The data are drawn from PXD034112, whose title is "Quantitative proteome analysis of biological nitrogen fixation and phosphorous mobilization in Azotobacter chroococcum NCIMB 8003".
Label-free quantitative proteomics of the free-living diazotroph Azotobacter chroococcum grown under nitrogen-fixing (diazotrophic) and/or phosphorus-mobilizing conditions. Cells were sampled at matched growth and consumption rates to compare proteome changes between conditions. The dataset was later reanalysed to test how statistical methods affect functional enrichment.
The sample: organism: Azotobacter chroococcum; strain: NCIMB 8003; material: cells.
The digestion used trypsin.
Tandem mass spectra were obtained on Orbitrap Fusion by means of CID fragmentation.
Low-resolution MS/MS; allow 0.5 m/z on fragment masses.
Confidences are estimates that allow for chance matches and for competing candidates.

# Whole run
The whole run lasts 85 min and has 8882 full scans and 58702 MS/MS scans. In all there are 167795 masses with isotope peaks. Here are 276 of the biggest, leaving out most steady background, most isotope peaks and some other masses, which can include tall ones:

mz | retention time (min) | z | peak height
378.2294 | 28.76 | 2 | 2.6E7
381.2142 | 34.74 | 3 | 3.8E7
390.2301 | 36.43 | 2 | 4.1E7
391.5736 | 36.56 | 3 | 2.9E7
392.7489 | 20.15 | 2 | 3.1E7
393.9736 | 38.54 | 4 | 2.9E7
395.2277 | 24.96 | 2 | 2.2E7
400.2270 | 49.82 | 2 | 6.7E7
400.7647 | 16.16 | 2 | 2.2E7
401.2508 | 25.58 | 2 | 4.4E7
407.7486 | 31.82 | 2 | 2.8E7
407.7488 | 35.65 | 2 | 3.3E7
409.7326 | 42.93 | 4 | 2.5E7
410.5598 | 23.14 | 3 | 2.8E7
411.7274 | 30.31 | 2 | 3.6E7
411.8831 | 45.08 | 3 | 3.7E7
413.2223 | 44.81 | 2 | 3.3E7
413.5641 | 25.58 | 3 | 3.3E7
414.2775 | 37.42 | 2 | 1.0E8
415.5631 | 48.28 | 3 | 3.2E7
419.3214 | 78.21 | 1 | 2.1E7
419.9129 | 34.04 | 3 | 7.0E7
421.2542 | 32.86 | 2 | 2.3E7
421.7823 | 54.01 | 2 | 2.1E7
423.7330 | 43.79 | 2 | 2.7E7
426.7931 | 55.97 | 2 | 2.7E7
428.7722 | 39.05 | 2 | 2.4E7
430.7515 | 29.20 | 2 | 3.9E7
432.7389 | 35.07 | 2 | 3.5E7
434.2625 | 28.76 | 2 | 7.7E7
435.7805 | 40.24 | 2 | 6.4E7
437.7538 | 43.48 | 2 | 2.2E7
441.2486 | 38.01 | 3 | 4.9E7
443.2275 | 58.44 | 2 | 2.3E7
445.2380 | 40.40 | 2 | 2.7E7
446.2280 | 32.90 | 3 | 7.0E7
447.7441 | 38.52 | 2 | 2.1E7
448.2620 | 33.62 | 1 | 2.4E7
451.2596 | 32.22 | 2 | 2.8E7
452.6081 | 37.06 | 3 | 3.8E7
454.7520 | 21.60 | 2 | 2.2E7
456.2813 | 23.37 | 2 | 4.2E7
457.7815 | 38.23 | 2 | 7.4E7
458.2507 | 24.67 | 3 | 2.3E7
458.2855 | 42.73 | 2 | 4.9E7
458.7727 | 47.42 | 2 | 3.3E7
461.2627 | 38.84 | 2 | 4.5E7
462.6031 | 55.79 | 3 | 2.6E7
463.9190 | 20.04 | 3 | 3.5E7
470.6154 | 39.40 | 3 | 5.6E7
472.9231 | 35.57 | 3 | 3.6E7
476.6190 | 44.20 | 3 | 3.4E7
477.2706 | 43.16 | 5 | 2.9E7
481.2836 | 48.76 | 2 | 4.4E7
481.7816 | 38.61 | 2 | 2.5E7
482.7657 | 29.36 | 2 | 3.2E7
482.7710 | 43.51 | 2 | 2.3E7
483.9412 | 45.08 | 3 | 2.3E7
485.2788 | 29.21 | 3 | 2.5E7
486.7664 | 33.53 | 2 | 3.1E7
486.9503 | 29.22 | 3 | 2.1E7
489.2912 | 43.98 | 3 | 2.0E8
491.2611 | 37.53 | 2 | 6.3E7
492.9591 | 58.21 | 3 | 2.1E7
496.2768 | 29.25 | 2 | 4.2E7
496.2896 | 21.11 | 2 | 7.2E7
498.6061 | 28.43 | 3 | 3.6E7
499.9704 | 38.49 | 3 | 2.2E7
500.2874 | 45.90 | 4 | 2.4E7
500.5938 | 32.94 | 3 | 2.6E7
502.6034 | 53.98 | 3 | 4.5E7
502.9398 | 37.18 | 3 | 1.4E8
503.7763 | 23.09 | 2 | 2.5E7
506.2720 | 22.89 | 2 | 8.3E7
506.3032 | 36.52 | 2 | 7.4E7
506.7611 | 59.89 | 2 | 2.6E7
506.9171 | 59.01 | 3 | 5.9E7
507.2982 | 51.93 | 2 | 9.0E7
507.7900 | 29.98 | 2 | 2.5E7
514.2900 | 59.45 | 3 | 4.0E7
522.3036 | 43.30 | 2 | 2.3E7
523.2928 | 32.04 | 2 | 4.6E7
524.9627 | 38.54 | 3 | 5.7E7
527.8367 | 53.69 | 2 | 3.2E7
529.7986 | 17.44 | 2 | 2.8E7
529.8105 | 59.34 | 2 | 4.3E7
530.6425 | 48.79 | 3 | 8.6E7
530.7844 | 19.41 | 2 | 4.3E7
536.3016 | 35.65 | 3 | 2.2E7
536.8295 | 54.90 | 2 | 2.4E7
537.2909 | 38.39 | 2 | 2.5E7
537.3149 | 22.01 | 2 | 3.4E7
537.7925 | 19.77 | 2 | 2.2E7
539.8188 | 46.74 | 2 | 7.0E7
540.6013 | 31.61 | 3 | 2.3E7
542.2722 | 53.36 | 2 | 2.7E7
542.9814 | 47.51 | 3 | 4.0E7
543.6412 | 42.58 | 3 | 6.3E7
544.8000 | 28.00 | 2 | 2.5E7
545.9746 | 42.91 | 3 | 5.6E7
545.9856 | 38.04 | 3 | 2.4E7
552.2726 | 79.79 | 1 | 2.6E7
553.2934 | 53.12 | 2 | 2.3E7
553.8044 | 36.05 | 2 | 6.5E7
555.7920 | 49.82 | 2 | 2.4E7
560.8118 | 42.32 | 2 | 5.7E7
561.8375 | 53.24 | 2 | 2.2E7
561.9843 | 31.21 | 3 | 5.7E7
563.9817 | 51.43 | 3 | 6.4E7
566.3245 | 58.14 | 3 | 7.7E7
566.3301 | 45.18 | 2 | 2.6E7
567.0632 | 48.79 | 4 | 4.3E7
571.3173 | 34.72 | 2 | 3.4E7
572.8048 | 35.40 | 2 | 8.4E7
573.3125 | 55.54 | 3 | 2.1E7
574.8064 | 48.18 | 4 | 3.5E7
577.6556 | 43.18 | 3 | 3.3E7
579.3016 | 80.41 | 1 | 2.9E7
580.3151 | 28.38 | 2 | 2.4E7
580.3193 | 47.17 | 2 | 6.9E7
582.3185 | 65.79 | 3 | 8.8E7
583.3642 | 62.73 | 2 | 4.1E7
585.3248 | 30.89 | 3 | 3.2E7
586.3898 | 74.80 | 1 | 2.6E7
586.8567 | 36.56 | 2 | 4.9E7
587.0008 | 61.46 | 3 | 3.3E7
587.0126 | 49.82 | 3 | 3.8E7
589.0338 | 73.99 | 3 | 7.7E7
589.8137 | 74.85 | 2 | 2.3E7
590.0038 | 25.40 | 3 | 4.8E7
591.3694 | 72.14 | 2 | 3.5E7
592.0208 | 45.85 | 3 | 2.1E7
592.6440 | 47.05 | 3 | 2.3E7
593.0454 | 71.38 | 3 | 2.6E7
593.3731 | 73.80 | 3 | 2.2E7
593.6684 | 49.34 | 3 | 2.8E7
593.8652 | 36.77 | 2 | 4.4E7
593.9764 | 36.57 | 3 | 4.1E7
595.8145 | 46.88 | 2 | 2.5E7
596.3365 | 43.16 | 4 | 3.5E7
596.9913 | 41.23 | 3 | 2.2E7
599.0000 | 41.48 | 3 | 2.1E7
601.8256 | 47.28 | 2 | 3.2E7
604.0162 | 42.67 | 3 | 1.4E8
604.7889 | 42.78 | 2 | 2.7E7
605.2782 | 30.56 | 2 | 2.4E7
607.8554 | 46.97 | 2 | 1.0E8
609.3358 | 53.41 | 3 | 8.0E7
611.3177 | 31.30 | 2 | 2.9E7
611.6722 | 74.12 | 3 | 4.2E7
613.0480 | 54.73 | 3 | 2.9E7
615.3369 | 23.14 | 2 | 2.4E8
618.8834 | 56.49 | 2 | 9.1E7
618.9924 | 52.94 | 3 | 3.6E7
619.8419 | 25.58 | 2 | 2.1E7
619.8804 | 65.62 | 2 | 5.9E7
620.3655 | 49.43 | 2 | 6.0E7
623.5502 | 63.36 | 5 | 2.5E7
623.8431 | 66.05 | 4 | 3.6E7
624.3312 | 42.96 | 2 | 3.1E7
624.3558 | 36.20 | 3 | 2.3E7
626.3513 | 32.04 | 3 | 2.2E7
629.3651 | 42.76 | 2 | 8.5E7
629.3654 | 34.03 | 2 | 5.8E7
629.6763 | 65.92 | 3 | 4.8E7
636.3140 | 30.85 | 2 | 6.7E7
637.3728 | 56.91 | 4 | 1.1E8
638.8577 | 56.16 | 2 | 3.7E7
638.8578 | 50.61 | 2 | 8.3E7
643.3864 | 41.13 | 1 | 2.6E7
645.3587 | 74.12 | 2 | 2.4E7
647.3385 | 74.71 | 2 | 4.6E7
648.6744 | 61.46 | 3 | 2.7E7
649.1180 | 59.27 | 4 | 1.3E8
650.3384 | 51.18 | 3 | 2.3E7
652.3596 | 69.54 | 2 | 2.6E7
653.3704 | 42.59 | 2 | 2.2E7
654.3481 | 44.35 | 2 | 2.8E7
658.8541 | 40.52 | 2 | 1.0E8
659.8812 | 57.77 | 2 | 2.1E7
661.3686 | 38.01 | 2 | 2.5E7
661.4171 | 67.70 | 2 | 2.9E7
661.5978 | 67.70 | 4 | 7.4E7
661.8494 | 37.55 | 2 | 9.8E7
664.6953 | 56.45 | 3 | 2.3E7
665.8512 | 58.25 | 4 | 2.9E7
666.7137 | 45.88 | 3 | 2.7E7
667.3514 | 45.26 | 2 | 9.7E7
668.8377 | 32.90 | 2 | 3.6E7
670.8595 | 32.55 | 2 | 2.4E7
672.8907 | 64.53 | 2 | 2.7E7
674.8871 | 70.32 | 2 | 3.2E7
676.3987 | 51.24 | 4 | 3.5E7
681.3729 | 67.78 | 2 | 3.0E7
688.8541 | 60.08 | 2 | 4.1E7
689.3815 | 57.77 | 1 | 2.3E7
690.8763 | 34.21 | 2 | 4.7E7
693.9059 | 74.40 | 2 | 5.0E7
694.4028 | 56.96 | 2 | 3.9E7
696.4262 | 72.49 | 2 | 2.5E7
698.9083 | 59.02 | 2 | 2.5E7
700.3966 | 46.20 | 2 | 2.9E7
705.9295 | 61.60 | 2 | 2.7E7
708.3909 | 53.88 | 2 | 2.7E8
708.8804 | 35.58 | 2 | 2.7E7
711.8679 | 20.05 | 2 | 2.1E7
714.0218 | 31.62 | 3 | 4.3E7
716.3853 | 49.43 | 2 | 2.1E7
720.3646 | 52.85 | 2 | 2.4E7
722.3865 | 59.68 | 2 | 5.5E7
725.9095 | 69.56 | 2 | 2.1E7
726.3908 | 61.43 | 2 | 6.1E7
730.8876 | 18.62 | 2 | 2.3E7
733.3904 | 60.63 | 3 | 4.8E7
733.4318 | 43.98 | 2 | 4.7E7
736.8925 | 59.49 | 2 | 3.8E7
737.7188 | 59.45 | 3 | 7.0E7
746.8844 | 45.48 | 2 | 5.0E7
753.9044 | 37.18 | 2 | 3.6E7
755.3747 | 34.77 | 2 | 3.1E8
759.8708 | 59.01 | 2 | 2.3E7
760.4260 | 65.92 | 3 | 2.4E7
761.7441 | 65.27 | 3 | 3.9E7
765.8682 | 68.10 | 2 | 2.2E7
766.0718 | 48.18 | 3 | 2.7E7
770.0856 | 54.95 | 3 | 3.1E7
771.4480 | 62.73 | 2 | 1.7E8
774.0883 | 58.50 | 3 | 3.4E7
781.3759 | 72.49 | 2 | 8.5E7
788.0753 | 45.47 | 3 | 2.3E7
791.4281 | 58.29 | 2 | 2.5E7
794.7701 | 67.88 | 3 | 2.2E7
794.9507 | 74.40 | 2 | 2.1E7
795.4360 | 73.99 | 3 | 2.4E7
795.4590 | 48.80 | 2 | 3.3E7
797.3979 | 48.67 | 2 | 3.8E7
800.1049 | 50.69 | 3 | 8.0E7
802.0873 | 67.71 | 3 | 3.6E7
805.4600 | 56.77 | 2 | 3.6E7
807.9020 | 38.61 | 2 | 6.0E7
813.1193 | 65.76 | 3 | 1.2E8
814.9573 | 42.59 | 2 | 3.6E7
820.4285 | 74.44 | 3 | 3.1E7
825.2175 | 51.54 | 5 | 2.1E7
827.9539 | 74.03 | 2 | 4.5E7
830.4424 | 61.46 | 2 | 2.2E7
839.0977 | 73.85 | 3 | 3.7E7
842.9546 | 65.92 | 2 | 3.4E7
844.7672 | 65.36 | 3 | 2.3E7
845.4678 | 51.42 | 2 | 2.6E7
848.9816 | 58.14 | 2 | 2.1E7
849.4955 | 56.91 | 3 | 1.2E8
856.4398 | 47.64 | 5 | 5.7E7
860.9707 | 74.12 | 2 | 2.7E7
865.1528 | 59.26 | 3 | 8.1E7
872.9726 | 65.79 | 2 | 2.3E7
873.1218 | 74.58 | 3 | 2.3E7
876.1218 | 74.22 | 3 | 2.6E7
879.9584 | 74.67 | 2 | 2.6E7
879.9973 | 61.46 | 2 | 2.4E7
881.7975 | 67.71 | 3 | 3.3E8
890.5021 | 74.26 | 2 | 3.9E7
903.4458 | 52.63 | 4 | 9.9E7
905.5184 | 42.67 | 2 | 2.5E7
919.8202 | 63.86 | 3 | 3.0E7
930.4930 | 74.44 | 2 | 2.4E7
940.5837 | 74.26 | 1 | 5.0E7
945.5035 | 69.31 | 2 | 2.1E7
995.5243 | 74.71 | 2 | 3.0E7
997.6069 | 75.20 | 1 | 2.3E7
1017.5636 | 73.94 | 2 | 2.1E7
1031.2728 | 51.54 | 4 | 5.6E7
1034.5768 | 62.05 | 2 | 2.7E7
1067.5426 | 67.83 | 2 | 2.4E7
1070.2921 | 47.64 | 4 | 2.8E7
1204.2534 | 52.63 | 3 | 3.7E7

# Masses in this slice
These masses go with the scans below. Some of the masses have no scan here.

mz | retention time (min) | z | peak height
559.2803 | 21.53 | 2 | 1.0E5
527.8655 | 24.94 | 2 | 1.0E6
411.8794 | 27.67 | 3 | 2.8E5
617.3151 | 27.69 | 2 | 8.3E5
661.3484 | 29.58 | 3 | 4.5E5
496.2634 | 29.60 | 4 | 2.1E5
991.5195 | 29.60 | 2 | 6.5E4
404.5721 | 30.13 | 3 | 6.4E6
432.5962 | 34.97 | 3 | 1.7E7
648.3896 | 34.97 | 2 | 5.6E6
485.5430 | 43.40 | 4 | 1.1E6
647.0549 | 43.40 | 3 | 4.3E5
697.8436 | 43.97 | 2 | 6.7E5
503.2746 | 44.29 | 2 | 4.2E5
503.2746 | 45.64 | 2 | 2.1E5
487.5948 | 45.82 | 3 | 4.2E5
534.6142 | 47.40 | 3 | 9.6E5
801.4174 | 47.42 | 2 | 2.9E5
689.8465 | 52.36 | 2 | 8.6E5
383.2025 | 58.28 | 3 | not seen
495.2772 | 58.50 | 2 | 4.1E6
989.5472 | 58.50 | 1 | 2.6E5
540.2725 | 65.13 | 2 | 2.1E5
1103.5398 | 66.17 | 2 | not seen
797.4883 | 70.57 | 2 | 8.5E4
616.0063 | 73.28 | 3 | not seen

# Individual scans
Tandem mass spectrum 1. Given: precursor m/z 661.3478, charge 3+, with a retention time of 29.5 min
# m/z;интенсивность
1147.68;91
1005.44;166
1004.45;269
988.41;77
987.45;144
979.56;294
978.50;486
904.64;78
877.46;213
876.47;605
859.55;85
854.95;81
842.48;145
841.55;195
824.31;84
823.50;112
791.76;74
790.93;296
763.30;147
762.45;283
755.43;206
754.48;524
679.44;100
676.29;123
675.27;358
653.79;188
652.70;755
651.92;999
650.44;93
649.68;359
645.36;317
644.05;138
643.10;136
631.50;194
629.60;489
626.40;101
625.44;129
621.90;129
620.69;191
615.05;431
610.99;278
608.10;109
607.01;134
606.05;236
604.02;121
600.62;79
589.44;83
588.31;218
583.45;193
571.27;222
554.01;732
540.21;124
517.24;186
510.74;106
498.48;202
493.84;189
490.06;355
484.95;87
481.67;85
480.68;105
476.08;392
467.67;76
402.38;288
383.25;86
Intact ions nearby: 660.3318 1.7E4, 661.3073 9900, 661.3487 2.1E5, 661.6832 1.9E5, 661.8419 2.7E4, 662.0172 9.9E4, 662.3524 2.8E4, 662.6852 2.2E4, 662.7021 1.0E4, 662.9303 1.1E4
Peptide call: LIRLEESHQNSSADQVR
Reliability: 0.99
Assignments:
m/z 554.01: b(9)^2
m/z 876.47: y(8)
m/z 754.48: b(6)
m/z 978.50: b(8)
m/z 615.05: y(11)^2
m/z 675.27: y(6)
m/z 490.06: b(8)^2
m/z 645.36: b(11)-H2O^2
m/z 790.93: b(14)^2
m/z 979.56: b(8) M+1
m/z 402.38: y(3)
m/z 762.45: y(7)
m/z 610.99: b(10)^2
m/z 1004.45: y(9)
m/z 571.27: y(10)^2 or y(5)-NH3
m/z 588.31: y(5)
m/z 877.46: y(8) M+1
m/z 755.43: b(6) M+1
m/z 841.55: b(7)
m/z 517.24: y(4)
m/z 1005.44: y(9) M+1
m/z 763.30: y(7) M+1
m/z 987.45: y(9)-NH3
m/z 625.44: b(5)
m/z 676.29: y(6) M+1
m/z 823.50: b(7)-H2O
m/z 679.44: y(12)^2
m/z 383.25: b(3)
m/z 589.44: y(5) M+1
m/z 854.95: b(15)^2
m/z 904.64: b(16)^2
m/z 988.41: y(9)-NH3 M+1

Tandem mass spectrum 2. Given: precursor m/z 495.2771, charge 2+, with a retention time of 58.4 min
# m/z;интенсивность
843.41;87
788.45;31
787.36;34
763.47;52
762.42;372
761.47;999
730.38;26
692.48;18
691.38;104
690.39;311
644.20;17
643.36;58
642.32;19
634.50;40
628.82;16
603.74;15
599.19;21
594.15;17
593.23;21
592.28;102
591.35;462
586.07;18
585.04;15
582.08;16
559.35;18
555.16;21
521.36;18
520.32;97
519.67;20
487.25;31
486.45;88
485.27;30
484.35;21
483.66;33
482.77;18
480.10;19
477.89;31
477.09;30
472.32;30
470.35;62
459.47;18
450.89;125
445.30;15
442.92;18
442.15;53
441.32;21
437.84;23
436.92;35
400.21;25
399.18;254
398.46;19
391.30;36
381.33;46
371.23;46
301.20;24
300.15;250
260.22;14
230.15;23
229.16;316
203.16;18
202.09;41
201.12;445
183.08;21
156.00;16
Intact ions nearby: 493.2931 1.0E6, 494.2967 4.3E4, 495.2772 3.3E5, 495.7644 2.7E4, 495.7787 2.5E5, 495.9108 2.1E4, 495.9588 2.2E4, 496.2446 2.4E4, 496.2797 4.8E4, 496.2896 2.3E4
Peptide call: DIAVAEMIK
Reliability: 0.99
Assignments:
m/z 761.47: y(7)
m/z 591.35: y(5)
m/z 201.12: a(2)
m/z 762.42: y(7) M+1
m/z 229.16: b(2)
m/z 690.39: y(6)
m/z 399.18: b(4)
m/z 300.15: b(3)
m/z 691.38: y(6) M+1
m/z 592.28: y(5) M+1
m/z 520.32: y(4)
m/z 486.45: p-H2O^2
m/z 843.41: b(8)
m/z 470.35: b(5)
m/z 371.23: a(4)
m/z 391.30: y(3)
m/z 730.38: b(7)
m/z 400.21: b(4) M+1
m/z 599.19: b(6)
m/z 521.36: y(4) M+1

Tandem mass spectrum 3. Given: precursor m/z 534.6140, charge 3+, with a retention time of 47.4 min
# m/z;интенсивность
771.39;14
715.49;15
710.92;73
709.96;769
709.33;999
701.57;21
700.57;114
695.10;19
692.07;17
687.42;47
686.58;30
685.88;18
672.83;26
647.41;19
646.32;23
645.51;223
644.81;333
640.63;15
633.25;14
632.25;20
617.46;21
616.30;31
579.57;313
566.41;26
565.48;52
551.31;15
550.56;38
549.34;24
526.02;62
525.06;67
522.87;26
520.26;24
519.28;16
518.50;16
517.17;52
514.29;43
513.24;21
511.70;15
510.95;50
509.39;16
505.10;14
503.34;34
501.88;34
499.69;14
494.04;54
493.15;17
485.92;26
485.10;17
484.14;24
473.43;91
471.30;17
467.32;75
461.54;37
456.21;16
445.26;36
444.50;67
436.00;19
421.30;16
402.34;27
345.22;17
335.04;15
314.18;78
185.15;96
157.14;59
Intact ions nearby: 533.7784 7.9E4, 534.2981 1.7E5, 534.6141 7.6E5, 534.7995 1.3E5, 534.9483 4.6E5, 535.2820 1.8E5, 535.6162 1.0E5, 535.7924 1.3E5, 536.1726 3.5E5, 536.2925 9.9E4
Peptide call: ALEMGNVRVDDINR
Reliability: 0.99
Assignments:
m/z 709.33: y(12)^2
m/z 644.81: y(11)^2
m/z 579.57: y(10)^2
m/z 700.57: y(12)-H2O^2
m/z 185.15: b(2)
m/z 473.43: y(12)^3
m/z 314.18: b(3)
m/z 444.50: y(7)^2
m/z 517.17: y(4)
m/z 616.30: b(6)
m/z 402.34: y(3)
m/z 632.25: y(5)

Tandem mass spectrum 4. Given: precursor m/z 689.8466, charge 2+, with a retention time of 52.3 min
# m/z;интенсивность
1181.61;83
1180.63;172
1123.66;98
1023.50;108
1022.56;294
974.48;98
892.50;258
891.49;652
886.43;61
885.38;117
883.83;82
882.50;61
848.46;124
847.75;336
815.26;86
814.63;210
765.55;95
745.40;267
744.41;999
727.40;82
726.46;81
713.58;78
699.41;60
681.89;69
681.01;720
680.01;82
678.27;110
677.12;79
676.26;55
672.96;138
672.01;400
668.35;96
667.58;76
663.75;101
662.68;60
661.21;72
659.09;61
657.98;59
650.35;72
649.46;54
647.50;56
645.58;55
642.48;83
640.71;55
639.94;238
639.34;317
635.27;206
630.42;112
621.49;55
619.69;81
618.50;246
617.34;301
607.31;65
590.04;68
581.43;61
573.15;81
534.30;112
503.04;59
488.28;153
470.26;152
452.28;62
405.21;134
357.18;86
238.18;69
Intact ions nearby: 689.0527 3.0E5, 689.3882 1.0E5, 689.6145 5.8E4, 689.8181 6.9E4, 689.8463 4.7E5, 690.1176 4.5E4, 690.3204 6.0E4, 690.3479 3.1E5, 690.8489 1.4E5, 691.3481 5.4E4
Peptide call: TPGTMFPLESNGK
Reliability: 0.99
Assignments:
m/z 744.41: y(7)
m/z 681.01: p-H2O^2
m/z 891.49: y(8)
m/z 639.34: y(12)^2
m/z 617.34: b(6)-H2O
m/z 1022.56: y(9)
m/z 745.40: y(7) M+1
m/z 892.50: y(8) M+1
m/z 635.27: b(6)
m/z 1180.63: y(11)
m/z 488.28: b(5)
m/z 470.26: b(5)-H2O
m/z 405.21: y(4)
m/z 534.30: y(5)
m/z 630.42: y(6)-NH3 or y(12)-H2O^2
m/z 1023.50: y(9) M+1
m/z 974.48: b(9)
m/z 1123.66: y(10)
m/z 357.18: b(4)
m/z 1181.61: y(11) M+1
m/z 727.40: y(7)-NH3
m/z 238.18: b(3)-H2O
m/z 607.31: a(6)
m/z 647.50: y(6)

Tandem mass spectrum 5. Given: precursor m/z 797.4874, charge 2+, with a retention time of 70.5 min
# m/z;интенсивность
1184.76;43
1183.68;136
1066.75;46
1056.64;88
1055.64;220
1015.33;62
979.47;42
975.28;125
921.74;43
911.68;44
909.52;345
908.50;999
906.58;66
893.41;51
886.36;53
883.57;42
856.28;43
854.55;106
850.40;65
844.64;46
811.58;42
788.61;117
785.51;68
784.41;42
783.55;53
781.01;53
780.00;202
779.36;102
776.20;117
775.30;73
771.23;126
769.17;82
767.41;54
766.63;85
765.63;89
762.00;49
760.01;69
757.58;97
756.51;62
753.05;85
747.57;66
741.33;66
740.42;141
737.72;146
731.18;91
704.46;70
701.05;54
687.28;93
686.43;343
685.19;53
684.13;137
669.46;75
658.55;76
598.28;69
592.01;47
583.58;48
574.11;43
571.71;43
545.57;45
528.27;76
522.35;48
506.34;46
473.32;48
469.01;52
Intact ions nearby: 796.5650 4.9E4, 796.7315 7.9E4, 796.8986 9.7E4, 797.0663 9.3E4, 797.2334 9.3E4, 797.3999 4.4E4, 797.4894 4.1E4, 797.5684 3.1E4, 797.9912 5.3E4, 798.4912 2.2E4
Peptide call: LLLAQFPAPVAAQVR
Reliability: 0.99
Assignments:
m/z 908.50: y(9)
m/z 909.52: y(9) M+1
m/z 686.43: b(6)
m/z 1055.64: y(10)
m/z 740.42: y(7)
m/z 1183.68: y(11)
m/z 788.61: p-H2O^2
m/z 854.55: b(8)
m/z 687.28: b(6) M+1
m/z 1056.64: y(10) M+1
m/z 528.27: y(10)^2
m/z 669.46: b(6)-NH3
m/z 741.33: y(7) M+1
m/z 783.55: b(7)
m/z 522.35: b(5)-NH3
m/z 473.32: y(4)
m/z 1184.76: y(11) M+1
m/z 811.58: y(8)

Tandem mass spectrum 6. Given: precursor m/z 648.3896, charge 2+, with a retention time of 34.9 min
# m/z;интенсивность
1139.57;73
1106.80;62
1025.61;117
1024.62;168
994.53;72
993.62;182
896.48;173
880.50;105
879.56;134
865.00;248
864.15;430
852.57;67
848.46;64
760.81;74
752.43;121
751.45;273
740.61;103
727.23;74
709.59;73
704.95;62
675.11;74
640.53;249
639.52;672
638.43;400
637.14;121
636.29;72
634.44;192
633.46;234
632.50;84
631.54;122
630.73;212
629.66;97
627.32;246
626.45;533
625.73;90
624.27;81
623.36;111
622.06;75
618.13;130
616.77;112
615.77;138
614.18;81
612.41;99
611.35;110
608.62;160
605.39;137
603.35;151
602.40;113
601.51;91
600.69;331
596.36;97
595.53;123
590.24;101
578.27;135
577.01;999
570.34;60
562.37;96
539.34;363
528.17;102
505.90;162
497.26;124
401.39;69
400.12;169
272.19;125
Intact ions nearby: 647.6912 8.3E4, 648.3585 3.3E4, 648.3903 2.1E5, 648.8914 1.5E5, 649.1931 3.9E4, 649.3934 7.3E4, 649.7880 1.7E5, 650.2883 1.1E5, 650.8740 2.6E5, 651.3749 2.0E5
Peptide call: ATINQLVRQPR
Reliability: 0.99
Assignments:
m/z 639.52: p-H2O^2
m/z 751.45: y(6)-NH3
m/z 896.48: y(7) or b(8)
m/z 400.12: b(4) or y(3)
m/z 1024.62: b(9)
m/z 505.90: y(8)^2
m/z 272.19: y(2)
m/z 752.43: y(6)-NH3 M+1
m/z 1025.61: b(9) M+1
m/z 623.36: b(6)-H2O
m/z 528.17: b(5)
m/z 562.37: y(9)^2

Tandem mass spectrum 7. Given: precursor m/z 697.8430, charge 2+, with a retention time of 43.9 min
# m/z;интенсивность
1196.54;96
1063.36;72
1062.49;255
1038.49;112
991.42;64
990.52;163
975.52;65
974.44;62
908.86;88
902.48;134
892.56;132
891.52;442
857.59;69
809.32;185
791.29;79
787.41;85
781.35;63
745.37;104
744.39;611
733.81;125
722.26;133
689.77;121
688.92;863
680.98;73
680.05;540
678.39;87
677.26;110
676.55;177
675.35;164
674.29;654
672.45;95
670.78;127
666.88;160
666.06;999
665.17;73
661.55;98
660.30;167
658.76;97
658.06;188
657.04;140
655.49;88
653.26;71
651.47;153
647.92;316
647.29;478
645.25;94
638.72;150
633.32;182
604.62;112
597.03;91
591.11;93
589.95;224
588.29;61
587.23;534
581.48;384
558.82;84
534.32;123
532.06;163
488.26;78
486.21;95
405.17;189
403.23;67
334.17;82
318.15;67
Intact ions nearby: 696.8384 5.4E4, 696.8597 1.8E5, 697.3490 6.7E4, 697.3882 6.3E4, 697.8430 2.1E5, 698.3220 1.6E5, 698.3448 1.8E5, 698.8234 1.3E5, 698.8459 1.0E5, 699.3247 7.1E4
Against scan 4, the neutral mass is about 15.99 Da heavier. The peaks in common include that scan's y(4), y(5), y(6), y(7) and y(8). Shifted by that mass: scan 4's b(6) to 651.47, b(9) to 990.52, y(9) to 1038.49, y(11) to 1196.54.
Peptide call: TPGTM(+15.99)FPLESNGK
Reliability: 0.99
Assignments:
m/z 688.92: p-H2O^2
m/z 744.39: y(7)
m/z 647.29: y(6)
m/z 891.52: y(8)
m/z 405.17: y(4)
m/z 633.32: b(6)-H2O
m/z 990.52: b(9)
m/z 651.47: b(6)
m/z 892.56: y(8) M+1
m/z 534.32: y(5)
m/z 1038.49: y(9)
m/z 745.37: y(7) M+1
m/z 1196.54: y(11)
m/z 486.21: b(5)-H2O
m/z 318.15: y(3)
m/z 991.42: b(9) M+1

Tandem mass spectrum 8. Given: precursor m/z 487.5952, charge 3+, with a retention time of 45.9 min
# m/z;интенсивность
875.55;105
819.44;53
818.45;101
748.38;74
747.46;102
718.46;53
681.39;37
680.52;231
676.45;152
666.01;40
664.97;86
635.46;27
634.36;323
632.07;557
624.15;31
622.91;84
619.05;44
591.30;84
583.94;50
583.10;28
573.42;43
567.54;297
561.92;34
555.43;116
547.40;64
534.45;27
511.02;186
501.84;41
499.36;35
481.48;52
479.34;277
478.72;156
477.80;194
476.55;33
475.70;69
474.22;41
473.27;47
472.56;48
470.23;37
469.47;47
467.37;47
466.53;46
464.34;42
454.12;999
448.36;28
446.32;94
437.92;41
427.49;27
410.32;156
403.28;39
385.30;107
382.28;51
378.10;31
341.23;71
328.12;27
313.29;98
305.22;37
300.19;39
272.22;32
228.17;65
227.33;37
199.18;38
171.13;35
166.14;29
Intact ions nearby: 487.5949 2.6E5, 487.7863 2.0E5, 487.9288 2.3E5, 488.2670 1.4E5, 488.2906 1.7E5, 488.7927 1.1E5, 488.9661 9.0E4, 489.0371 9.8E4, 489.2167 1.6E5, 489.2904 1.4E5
Peptide call: TPELEQFVGERR
Reliability: 0.95
Assignments:
m/z 454.12: y(11)^3
m/z 632.07: y(10)^2
m/z 567.54: y(9)^2
m/z 680.52: y(11)^2
m/z 511.02: y(8)^2
m/z 313.29: y(2)-H2O
m/z 446.32: y(7)^2
m/z 622.91: y(10)-H2O^2
m/z 382.28: y(6)^2
m/z 300.19: a(3)
m/z 199.18: b(2)
m/z 171.13: a(2)
m/z 328.12: b(3)

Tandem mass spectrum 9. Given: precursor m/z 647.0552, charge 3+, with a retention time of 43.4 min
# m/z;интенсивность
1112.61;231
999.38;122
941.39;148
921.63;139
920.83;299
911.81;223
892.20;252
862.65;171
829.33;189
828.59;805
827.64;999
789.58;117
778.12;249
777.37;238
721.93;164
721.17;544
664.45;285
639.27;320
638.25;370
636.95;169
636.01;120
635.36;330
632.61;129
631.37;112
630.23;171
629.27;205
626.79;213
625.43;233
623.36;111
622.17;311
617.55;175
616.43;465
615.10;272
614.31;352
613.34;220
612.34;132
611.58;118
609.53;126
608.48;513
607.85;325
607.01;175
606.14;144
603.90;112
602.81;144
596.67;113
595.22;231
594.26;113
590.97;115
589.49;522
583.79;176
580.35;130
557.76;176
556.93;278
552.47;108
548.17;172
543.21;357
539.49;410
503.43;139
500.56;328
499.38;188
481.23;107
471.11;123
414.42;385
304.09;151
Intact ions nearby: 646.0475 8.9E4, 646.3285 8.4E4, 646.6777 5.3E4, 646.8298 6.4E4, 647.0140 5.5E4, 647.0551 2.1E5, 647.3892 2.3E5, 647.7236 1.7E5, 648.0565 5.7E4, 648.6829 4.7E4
Peptide call: VGQTLLLHHLPNLKAER
Reliability: 0.99
Assignments:
m/z 827.64: y(7)
m/z 721.17: y(12)^2
m/z 616.43: y(5)
m/z 539.49: y(9)^2
m/z 414.42: y(7)^2
m/z 614.31: y(16)^3
m/z 500.56: b(9)^2
m/z 607.85: y(10)^2
m/z 920.83: y(16)^2
m/z 664.45: y(11)^2
m/z 556.93: b(10)^2
m/z 892.20: y(15)^2
m/z 777.37: y(13)^2
m/z 595.22: y(15)^3 or b(6)-NH3
m/z 1112.61: b(10)
m/z 499.38: b(5)
m/z 617.55: y(5) M+1
m/z 862.65: b(8)
m/z 304.09: y(2)
m/z 503.43: y(4)
m/z 612.34: b(6)
m/z 471.11: y(8)^2
m/z 999.38: b(9)
m/z 481.23: b(5)-H2O or y(12)^3

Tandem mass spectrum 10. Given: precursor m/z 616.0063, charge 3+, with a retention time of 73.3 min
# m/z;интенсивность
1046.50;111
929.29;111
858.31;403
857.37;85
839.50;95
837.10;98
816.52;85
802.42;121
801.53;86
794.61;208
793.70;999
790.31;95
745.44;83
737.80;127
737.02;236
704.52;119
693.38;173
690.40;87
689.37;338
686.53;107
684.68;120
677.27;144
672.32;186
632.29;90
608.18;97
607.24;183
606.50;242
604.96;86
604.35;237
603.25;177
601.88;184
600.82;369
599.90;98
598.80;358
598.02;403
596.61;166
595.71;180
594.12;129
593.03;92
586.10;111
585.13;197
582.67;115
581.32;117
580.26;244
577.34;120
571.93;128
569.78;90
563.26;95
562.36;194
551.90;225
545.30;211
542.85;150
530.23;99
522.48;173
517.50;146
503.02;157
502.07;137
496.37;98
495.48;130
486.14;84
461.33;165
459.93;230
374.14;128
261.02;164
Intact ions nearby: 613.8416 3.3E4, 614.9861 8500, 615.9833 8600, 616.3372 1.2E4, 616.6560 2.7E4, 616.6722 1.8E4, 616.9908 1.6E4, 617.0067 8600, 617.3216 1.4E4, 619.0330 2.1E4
Peptide call: MELEQILAKLDTGASAR
Reliability: 0.50
Also possible: MELEQIIAKLDTGASAR (0.50)
The I/L forms fit the peaks equally well.
Assignments, assuming the first:
m/z 793.70: y(15)^2
m/z 858.31: y(16)^2
m/z 737.02: y(14)^2
m/z 459.93: y(9)^2
m/z 551.90: y(11)^2
m/z 545.30: y(6)-NH3
m/z 562.36: y(6)
m/z 672.32: y(13)^2
m/z 693.38: b(12)^2
m/z 461.33: y(5)
m/z 261.02: b(2)
m/z 677.27: y(7)
m/z 495.48: y(10)^2
m/z 374.14: b(3)
m/z 839.50: b(7)-H2O
m/z 790.31: y(8)
m/z 563.26: y(6) M+1
m/z 857.37: b(7)

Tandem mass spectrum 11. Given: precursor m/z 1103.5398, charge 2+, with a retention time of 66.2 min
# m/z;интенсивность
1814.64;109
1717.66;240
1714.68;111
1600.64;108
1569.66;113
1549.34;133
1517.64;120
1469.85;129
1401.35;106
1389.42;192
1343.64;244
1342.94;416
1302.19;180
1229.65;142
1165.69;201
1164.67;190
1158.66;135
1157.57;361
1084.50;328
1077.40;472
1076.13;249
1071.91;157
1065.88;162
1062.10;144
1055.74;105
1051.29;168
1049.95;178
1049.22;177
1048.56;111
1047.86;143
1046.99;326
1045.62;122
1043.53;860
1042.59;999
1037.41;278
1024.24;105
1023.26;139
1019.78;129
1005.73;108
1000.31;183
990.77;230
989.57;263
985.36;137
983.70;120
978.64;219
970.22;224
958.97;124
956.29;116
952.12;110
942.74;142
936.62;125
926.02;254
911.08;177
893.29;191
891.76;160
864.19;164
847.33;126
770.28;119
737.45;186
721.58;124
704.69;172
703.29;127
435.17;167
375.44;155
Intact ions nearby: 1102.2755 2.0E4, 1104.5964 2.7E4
Peptide call: AYAMAEQVNADPGALLTDEAR
Reliability: 0.90
Assignments:
m/z 1042.59: y(10)
m/z 1342.94: y(13)
m/z 1157.57: y(11)
m/z 978.64: b(9)
m/z 1164.67: b(11)
m/z 737.45: a(7)
m/z 704.69: y(6)
m/z 375.44: y(3)
m/z 1158.66: y(11) M+1
m/z 847.33: b(8)-NH3
m/z 721.58: y(14)^2

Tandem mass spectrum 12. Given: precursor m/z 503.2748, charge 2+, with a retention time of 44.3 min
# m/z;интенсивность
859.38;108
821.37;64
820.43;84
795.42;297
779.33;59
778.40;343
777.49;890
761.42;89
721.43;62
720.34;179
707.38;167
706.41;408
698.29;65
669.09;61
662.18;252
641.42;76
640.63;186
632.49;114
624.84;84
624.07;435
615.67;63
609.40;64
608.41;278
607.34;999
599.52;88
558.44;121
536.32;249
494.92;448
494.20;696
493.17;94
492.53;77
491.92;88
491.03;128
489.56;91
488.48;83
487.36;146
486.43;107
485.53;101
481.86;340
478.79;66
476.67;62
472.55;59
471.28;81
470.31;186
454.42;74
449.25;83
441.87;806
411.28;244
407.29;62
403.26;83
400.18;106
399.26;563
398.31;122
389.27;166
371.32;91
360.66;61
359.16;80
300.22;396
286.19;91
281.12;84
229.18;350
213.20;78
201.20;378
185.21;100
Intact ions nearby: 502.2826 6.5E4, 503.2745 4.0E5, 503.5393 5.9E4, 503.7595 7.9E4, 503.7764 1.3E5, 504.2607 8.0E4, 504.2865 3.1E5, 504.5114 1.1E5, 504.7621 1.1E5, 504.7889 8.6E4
Compared with scan 2, this peptide measures about 16.00 Da heavier. Recurring here: that scan's b(2), b(3), b(4) and b(5). Moved by the same mass: that scan's b(8) to 859.38, y(3) to 407.29, y(4) to 536.32, y(5) to 607.34, y(6) to 706.41.
Peptide call: DIAVAEM(+15.99)IK
Reliability: 0.99
Assignments:
m/z 607.34: y(5)
m/z 777.49: y(7)
m/z 494.20: p-H2O^2
m/z 399.26: b(4)
m/z 706.41: y(6)
m/z 300.22: b(3)
m/z 201.20: a(2)
m/z 229.18: b(2)
m/z 778.40: y(7) M+1
m/z 608.41: y(5) M+1
m/z 536.32: y(4)
m/z 470.31: b(5)
m/z 707.38: y(6) M+1
m/z 389.27: y(3)-H2O or y(7)^2
m/z 859.38: b(8)
m/z 400.18: b(4) M+1
m/z 471.28: b(5) M+1
m/z 407.29: y(3)

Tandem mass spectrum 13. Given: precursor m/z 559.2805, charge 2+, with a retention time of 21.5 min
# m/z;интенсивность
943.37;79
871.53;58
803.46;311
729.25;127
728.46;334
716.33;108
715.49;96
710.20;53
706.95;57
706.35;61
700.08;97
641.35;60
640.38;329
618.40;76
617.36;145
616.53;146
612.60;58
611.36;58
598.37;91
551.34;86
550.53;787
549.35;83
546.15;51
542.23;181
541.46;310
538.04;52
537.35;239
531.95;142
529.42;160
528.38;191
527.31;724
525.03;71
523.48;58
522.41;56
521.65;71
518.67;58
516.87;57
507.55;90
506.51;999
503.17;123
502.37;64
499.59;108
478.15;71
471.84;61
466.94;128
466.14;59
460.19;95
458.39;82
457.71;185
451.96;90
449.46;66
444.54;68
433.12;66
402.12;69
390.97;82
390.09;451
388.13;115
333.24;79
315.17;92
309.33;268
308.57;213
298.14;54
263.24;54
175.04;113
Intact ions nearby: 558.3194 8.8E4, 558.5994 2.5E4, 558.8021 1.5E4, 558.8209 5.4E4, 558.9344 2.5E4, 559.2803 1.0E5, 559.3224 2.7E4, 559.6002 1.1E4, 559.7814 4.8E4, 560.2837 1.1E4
Peptide call: ANEYLHGSAR
Reliability: 0.99
Assignments:
m/z 550.53: p-H2O^2
m/z 527.31: y(5)
m/z 390.09: y(4)
m/z 728.46: b(6)
m/z 640.38: y(6)
m/z 803.46: y(7)
m/z 528.38: y(5) M+1
m/z 466.94: y(8)^2
m/z 175.04: y(1)
m/z 460.19: b(4)-H2O
m/z 315.17: b(3)
m/z 390.97: y(4) M+1
m/z 943.37: b(9)
m/z 333.24: y(3)
m/z 478.15: b(4)
m/z 641.35: y(6) M+1
m/z 298.14: b(3)-NH3

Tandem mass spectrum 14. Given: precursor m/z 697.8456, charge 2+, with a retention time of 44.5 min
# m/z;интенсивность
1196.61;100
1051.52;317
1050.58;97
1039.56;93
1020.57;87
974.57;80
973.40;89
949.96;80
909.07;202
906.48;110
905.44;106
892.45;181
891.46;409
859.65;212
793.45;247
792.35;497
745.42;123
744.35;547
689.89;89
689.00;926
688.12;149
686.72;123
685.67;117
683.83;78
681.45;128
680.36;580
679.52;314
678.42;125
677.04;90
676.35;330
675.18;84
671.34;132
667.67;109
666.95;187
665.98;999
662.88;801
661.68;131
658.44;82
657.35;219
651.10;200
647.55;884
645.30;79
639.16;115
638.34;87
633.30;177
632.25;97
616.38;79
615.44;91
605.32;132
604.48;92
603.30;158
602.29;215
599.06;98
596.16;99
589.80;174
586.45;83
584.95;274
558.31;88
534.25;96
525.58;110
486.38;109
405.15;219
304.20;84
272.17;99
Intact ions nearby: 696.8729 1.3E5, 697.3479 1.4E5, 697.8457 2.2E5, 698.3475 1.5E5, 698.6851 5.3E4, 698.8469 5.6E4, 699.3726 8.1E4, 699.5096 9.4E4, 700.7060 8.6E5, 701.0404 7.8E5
Same precursor as scan 7. Recurring here: that scan's b(6), y(4), y(5), y(7), y(8) and y(11).
Peptide call: TPGTM(+15.99)FPLESNGK
Reliability: 0.99
Assignments:
m/z 689.00: p-H2O^2
m/z 647.55: y(12)^2 or y(6)
m/z 744.35: y(7)
m/z 891.46: y(8)
m/z 405.15: y(4)
m/z 651.10: b(6)
m/z 892.45: y(8) M+1
m/z 633.30: b(6)-H2O
m/z 745.42: y(7) M+1
m/z 1196.61: y(11)
m/z 534.25: y(5)

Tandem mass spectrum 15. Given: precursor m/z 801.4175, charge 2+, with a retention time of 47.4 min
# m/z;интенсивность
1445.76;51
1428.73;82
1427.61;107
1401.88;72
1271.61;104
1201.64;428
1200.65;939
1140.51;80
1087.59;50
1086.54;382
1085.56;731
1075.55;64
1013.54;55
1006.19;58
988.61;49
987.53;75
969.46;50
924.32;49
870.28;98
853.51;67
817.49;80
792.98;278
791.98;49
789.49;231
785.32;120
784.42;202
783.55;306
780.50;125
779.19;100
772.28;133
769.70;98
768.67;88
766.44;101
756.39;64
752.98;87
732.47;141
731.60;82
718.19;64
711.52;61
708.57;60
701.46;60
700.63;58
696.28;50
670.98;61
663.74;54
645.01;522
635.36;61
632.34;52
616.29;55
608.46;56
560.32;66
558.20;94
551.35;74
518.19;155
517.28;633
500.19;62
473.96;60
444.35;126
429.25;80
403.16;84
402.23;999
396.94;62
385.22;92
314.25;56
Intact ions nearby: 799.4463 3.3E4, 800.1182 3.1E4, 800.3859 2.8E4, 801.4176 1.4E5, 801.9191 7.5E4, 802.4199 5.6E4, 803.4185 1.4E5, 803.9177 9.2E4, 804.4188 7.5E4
Same neutral mass as scan 3, at another charge and at about the same time. Shared peaks include scan 3's b(3), b(6), y(3), y(4), y(5), y(7)^2 and y(11)^2.
Peptide call: ALEMGNVRVDDINR
Reliability: 0.99
Assignments:
m/z 402.23: y(3)
m/z 1200.65: b(11)
m/z 1085.56: b(10)
m/z 517.28: y(4)
m/z 645.01: y(11)^2
m/z 1201.64: b(11) M+1
m/z 1086.54: b(10) M+1
m/z 518.19: y(4) M+1
m/z 444.35: y(7)^2
m/z 1427.61: b(13)
m/z 1271.61: y(11)-NH3
m/z 385.22: y(3)-NH3
m/z 403.16: y(3) M+1
m/z 1428.73: b(13) M+1
m/z 1140.51: y(10)-NH3
m/z 853.51: b(8)-H2O
m/z 500.19: y(4)-NH3
m/z 314.25: b(3)
m/z 616.29: b(6)
m/z 632.34: y(5)
m/z 969.46: y(8)-NH3

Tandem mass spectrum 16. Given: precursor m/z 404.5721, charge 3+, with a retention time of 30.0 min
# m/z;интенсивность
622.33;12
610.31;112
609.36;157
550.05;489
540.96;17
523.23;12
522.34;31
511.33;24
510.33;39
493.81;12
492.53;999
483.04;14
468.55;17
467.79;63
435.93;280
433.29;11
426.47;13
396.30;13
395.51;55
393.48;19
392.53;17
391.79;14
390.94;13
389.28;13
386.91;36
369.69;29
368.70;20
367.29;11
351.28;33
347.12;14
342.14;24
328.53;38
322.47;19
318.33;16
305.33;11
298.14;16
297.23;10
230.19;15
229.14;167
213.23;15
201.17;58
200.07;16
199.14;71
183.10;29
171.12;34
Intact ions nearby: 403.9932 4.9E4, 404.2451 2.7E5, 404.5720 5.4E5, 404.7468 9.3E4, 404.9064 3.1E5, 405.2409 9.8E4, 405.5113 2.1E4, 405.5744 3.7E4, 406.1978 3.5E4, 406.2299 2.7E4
Peptide call: IDIARPAQTAR
Reliability: 0.90
Assignments:
m/z 492.53: y(9)^2
m/z 550.05: y(10)^2
m/z 435.93: y(8)^2
m/z 229.14: b(2)
m/z 201.17: a(2)
m/z 510.33: b(10)-H2O^2
m/z 342.14: b(3)

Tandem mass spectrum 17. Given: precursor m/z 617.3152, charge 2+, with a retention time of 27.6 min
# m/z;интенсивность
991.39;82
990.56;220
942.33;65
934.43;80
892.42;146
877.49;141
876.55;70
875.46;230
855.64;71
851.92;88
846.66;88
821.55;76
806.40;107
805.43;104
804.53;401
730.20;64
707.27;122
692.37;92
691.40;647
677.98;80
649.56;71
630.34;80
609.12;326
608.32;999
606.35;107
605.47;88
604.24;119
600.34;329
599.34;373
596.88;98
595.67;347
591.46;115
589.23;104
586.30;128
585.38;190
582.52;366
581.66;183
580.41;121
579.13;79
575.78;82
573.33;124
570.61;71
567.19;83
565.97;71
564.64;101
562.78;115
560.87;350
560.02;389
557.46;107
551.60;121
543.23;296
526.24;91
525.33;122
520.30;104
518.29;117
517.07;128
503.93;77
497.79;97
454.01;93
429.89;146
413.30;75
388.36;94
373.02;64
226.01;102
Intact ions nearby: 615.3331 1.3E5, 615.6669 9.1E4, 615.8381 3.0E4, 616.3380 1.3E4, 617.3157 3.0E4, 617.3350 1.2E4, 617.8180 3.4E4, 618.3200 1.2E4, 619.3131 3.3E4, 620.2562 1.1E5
Peptide call: DKDALSSEGVGR
Reliability: 0.99
Assignments:
m/z 608.32: p-H2O^2
m/z 691.40: y(7)
m/z 804.53: y(8)
m/z 560.02: y(11)^2
m/z 543.23: b(5)
m/z 875.46: y(9)
m/z 990.56: y(10)
m/z 517.07: y(5)
m/z 525.33: b(5)-H2O
m/z 604.24: y(6)
m/z 805.43: y(8) M+1
m/z 226.01: b(2)-H2O
m/z 388.36: y(4)
m/z 692.37: y(7) M+1
m/z 991.39: y(10) M+1
m/z 630.34: b(6)
m/z 413.30: b(4)-NH3
m/z 876.55: y(9) M+1

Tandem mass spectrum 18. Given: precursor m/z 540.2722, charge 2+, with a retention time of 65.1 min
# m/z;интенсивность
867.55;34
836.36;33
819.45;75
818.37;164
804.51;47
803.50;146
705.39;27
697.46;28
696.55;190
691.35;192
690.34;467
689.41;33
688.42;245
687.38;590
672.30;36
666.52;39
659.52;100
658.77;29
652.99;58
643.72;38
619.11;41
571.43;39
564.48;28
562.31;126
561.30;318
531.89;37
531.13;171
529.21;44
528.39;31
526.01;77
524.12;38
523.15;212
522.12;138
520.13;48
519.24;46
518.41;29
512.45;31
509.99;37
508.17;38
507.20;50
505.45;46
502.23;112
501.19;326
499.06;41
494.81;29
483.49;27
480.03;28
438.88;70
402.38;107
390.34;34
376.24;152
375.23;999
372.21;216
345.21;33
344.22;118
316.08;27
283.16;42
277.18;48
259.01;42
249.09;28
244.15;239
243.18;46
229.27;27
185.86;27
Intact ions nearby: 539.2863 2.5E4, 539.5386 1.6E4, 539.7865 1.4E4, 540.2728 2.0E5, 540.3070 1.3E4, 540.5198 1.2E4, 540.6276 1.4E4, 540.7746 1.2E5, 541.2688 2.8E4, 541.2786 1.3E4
Peptide call: EFIEWMPK
Reliability: 0.99
Assignments:
m/z 375.23: y(3)
m/z 687.38: b(5)-H2O
m/z 690.34: y(5)
m/z 501.19: b(4)-H2O
m/z 561.30: y(4)
m/z 688.42: b(5)-H2O M+1
m/z 244.15: y(2)
m/z 372.21: b(3)-H2O
m/z 691.35: y(5) M+1
m/z 531.13: p-H2O^2
m/z 818.37: b(6)-H2O
m/z 376.24: y(3) M+1
m/z 803.50: y(6)
m/z 562.31: y(4) M+1
m/z 502.23: b(4)-H2O M+1
m/z 402.38: y(6)^2
m/z 819.45: b(6)-H2O M+1
m/z 277.18: b(2)
m/z 804.51: y(6) M+1
m/z 519.24: b(4)
m/z 672.30: y(5)-H2O
m/z 390.34: b(3)
m/z 836.36: b(6)
m/z 249.09: a(2)
m/z 705.39: b(5)

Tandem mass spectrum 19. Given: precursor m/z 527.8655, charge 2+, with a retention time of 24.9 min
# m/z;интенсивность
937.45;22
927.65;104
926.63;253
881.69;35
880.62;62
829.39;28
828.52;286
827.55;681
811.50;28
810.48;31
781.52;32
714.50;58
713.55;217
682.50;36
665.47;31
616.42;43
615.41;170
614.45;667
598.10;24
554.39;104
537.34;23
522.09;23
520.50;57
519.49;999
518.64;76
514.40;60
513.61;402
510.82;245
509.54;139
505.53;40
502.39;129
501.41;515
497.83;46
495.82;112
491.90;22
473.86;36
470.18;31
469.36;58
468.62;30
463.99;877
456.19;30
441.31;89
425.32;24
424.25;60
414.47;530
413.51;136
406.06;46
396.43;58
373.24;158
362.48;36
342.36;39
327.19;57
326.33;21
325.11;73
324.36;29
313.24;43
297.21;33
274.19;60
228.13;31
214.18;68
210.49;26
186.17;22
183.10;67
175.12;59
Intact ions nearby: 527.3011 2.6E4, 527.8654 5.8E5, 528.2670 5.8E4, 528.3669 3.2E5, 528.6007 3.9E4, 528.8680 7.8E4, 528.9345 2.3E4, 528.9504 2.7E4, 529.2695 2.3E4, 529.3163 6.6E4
Peptide call: KVNVIKVVR
Reliability: 0.99
Assignments:
m/z 463.99: y(8)^2
m/z 827.55: y(7)
m/z 614.45: y(5)
m/z 414.47: y(7)^2
m/z 501.41: y(4)
m/z 828.52: y(7) M+1
m/z 926.63: y(8)
m/z 713.55: y(6)
m/z 615.41: y(5) M+1
m/z 373.24: y(3)
m/z 502.39: y(4) M+1
m/z 927.65: y(8) M+1
m/z 554.39: b(5)
m/z 441.31: b(4)
m/z 325.11: b(3)-NH3
m/z 880.62: b(8)
m/z 424.25: b(4)-NH3
m/z 274.19: y(2)
m/z 175.12: y(1)
m/z 714.50: y(6) M+1
m/z 342.36: b(3)
m/z 682.50: b(6)
m/z 881.69: b(8) M+1
m/z 781.52: b(7)
m/z 228.13: b(2)
m/z 665.47: b(6)-NH3
m/z 425.32: b(4)-NH3 M+1
m/z 537.34: b(5)-NH3

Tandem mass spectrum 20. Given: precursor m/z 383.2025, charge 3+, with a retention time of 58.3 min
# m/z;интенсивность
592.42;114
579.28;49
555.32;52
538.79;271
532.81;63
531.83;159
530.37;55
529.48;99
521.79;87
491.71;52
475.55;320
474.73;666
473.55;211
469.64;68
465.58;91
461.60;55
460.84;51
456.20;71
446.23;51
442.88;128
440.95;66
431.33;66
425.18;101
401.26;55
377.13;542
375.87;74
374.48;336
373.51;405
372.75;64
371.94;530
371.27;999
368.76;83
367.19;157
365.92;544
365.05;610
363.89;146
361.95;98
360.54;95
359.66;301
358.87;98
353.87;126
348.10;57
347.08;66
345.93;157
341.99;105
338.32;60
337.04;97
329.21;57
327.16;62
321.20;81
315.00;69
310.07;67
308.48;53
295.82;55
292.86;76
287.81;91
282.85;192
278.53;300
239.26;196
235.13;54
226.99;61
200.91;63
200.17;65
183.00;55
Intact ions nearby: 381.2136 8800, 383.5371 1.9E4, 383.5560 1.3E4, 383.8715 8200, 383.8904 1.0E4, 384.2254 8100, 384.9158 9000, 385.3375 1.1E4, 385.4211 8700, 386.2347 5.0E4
Peptide call: not identified

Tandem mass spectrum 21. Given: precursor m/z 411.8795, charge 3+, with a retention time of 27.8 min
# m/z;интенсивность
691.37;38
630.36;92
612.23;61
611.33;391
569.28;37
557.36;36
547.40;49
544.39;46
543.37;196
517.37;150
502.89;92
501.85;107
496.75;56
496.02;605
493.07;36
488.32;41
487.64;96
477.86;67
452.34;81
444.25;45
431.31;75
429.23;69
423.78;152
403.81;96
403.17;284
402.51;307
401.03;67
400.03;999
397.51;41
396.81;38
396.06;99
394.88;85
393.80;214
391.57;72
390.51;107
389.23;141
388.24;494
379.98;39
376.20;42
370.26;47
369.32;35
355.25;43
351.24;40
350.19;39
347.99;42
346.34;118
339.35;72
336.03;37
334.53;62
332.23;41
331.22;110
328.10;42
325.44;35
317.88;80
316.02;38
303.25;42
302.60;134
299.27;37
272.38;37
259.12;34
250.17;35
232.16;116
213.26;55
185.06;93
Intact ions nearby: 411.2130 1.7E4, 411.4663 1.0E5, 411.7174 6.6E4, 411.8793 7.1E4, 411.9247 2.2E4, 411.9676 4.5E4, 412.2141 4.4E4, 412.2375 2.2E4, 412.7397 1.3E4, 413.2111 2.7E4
The same neutral mass as scan 17, in a different charge state and at about the same time. Shared peaks include that scan's b(5), b(6), y(4), y(5) and y(7).
Peptide call: DKDALSSEGVGR
Reliability: 0.99
Assignments:
m/z 496.02: y(10)^2
m/z 388.24: y(4)
m/z 402.51: y(8)^2
m/z 393.80: y(8)-H2O^2
m/z 543.37: b(5)
m/z 423.78: b(8)^2
m/z 517.37: y(5)
m/z 389.23: y(4) M+1
m/z 302.60: y(6)^2
m/z 346.34: y(7)^2
m/z 232.16: y(2)
m/z 331.22: y(3)
m/z 501.85: b(10)^2
m/z 630.36: b(6)
m/z 452.34: b(9)^2
m/z 370.26: y(4)-H2O
m/z 544.39: b(5) M+1
m/z 691.37: y(7)

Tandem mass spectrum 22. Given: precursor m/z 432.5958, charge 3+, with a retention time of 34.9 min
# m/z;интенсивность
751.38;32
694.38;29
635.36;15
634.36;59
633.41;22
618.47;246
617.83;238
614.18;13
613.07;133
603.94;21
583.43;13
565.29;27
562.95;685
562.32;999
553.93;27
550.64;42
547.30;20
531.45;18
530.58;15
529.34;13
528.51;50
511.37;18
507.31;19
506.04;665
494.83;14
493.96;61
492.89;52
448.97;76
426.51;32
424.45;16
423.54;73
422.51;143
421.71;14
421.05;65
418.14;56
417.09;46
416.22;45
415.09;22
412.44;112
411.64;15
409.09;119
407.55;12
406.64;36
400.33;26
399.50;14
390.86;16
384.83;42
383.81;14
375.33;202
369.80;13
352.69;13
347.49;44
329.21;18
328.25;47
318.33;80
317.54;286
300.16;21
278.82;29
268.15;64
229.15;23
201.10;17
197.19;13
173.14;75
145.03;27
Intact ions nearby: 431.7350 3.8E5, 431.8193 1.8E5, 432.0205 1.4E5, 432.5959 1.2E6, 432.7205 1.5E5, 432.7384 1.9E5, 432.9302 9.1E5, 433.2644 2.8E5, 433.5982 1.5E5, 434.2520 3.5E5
Peptide call: ATINQLVRQPR
Reliability: 0.99
Assignments:
m/z 562.32: y(9)^2
m/z 506.04: y(8)^2
m/z 375.33: y(9)^3
m/z 613.07: y(10)^2
m/z 409.09: y(10)^3
m/z 173.14: b(2)
m/z 268.15: b(3)-H2O
m/z 328.25: y(5)^2
m/z 384.83: y(6)^2
m/z 145.03: a(2)

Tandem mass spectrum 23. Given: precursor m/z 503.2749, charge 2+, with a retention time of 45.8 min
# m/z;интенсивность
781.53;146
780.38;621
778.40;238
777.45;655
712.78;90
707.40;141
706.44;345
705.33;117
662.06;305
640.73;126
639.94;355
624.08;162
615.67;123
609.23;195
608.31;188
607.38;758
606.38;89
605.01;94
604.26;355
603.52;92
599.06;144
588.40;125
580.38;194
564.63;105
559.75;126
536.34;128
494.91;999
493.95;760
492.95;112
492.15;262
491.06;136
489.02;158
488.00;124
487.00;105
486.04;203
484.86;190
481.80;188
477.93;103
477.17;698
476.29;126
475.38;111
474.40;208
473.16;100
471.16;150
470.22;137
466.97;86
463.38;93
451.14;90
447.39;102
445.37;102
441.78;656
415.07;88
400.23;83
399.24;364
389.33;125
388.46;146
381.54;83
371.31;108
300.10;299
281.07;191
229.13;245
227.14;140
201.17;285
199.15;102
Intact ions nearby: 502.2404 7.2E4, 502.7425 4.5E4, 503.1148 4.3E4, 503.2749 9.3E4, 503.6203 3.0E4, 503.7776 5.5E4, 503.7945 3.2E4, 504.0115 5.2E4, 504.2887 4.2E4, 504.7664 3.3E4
The same precursor as scan 12, but 2 min later. Shared peaks include that scan's b(2), b(3), b(4), b(5), y(4), y(5), y(6) and y(7).
Peptide call: DIAVAEM(+15.99)IK
Reliability: 0.98
Assignments:
m/z 493.95: p-H2O^2
m/z 607.38: y(5)
m/z 777.45: y(7)
m/z 399.24: b(4)
m/z 706.44: y(6)
m/z 300.10: b(3)
m/z 201.17: a(2)
m/z 229.13: b(2)
m/z 778.40: y(7) M+1
m/z 608.31: y(5) M+1
m/z 707.40: y(6) M+1
m/z 470.22: b(5)
m/z 536.34: y(4)
m/z 400.23: b(4) M+1

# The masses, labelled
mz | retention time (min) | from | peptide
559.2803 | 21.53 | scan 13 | ANEYLHGSAR
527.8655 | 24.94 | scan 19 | KVNVIKVVR
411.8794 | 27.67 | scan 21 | DKDALSSEGVGR
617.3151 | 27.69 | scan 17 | DKDALSSEGVGR
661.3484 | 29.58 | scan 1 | LIRLEESHQNSSADQVR
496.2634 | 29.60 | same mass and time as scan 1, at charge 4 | LIRLEESHQNSSADQVR
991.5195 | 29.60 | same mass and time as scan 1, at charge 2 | LIRLEESHQNSSADQVR
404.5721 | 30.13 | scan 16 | IDIARPAQTAR
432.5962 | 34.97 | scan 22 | ATINQLVRQPR
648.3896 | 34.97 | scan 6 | ATINQLVRQPR
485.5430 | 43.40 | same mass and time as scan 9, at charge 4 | VGQTLLLHHLPNLKAER
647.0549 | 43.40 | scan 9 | VGQTLLLHHLPNLKAER
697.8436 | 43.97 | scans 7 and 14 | TPGTM(+15.99)FPLESNGK
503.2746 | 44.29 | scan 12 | DIAVAEM(+15.99)IK
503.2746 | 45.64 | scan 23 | DIAVAEM(+15.99)IK
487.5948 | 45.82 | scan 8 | TPELEQFVGERR
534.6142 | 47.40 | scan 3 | ALEMGNVRVDDINR
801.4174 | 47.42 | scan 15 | ALEMGNVRVDDINR
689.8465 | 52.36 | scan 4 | TPGTMFPLESNGK
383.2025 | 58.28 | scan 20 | not assigned
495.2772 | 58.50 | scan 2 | DIAVAEMIK
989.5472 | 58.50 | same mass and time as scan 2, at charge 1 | DIAVAEMIK
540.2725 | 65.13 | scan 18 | EFIEWMPK
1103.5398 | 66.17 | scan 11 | AYAMAEQVNADPGALLTDEAR
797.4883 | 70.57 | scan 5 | LLLAQFPAPVAAQVR
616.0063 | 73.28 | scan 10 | MELEQILAKLDTGASAR (I or L uncertain)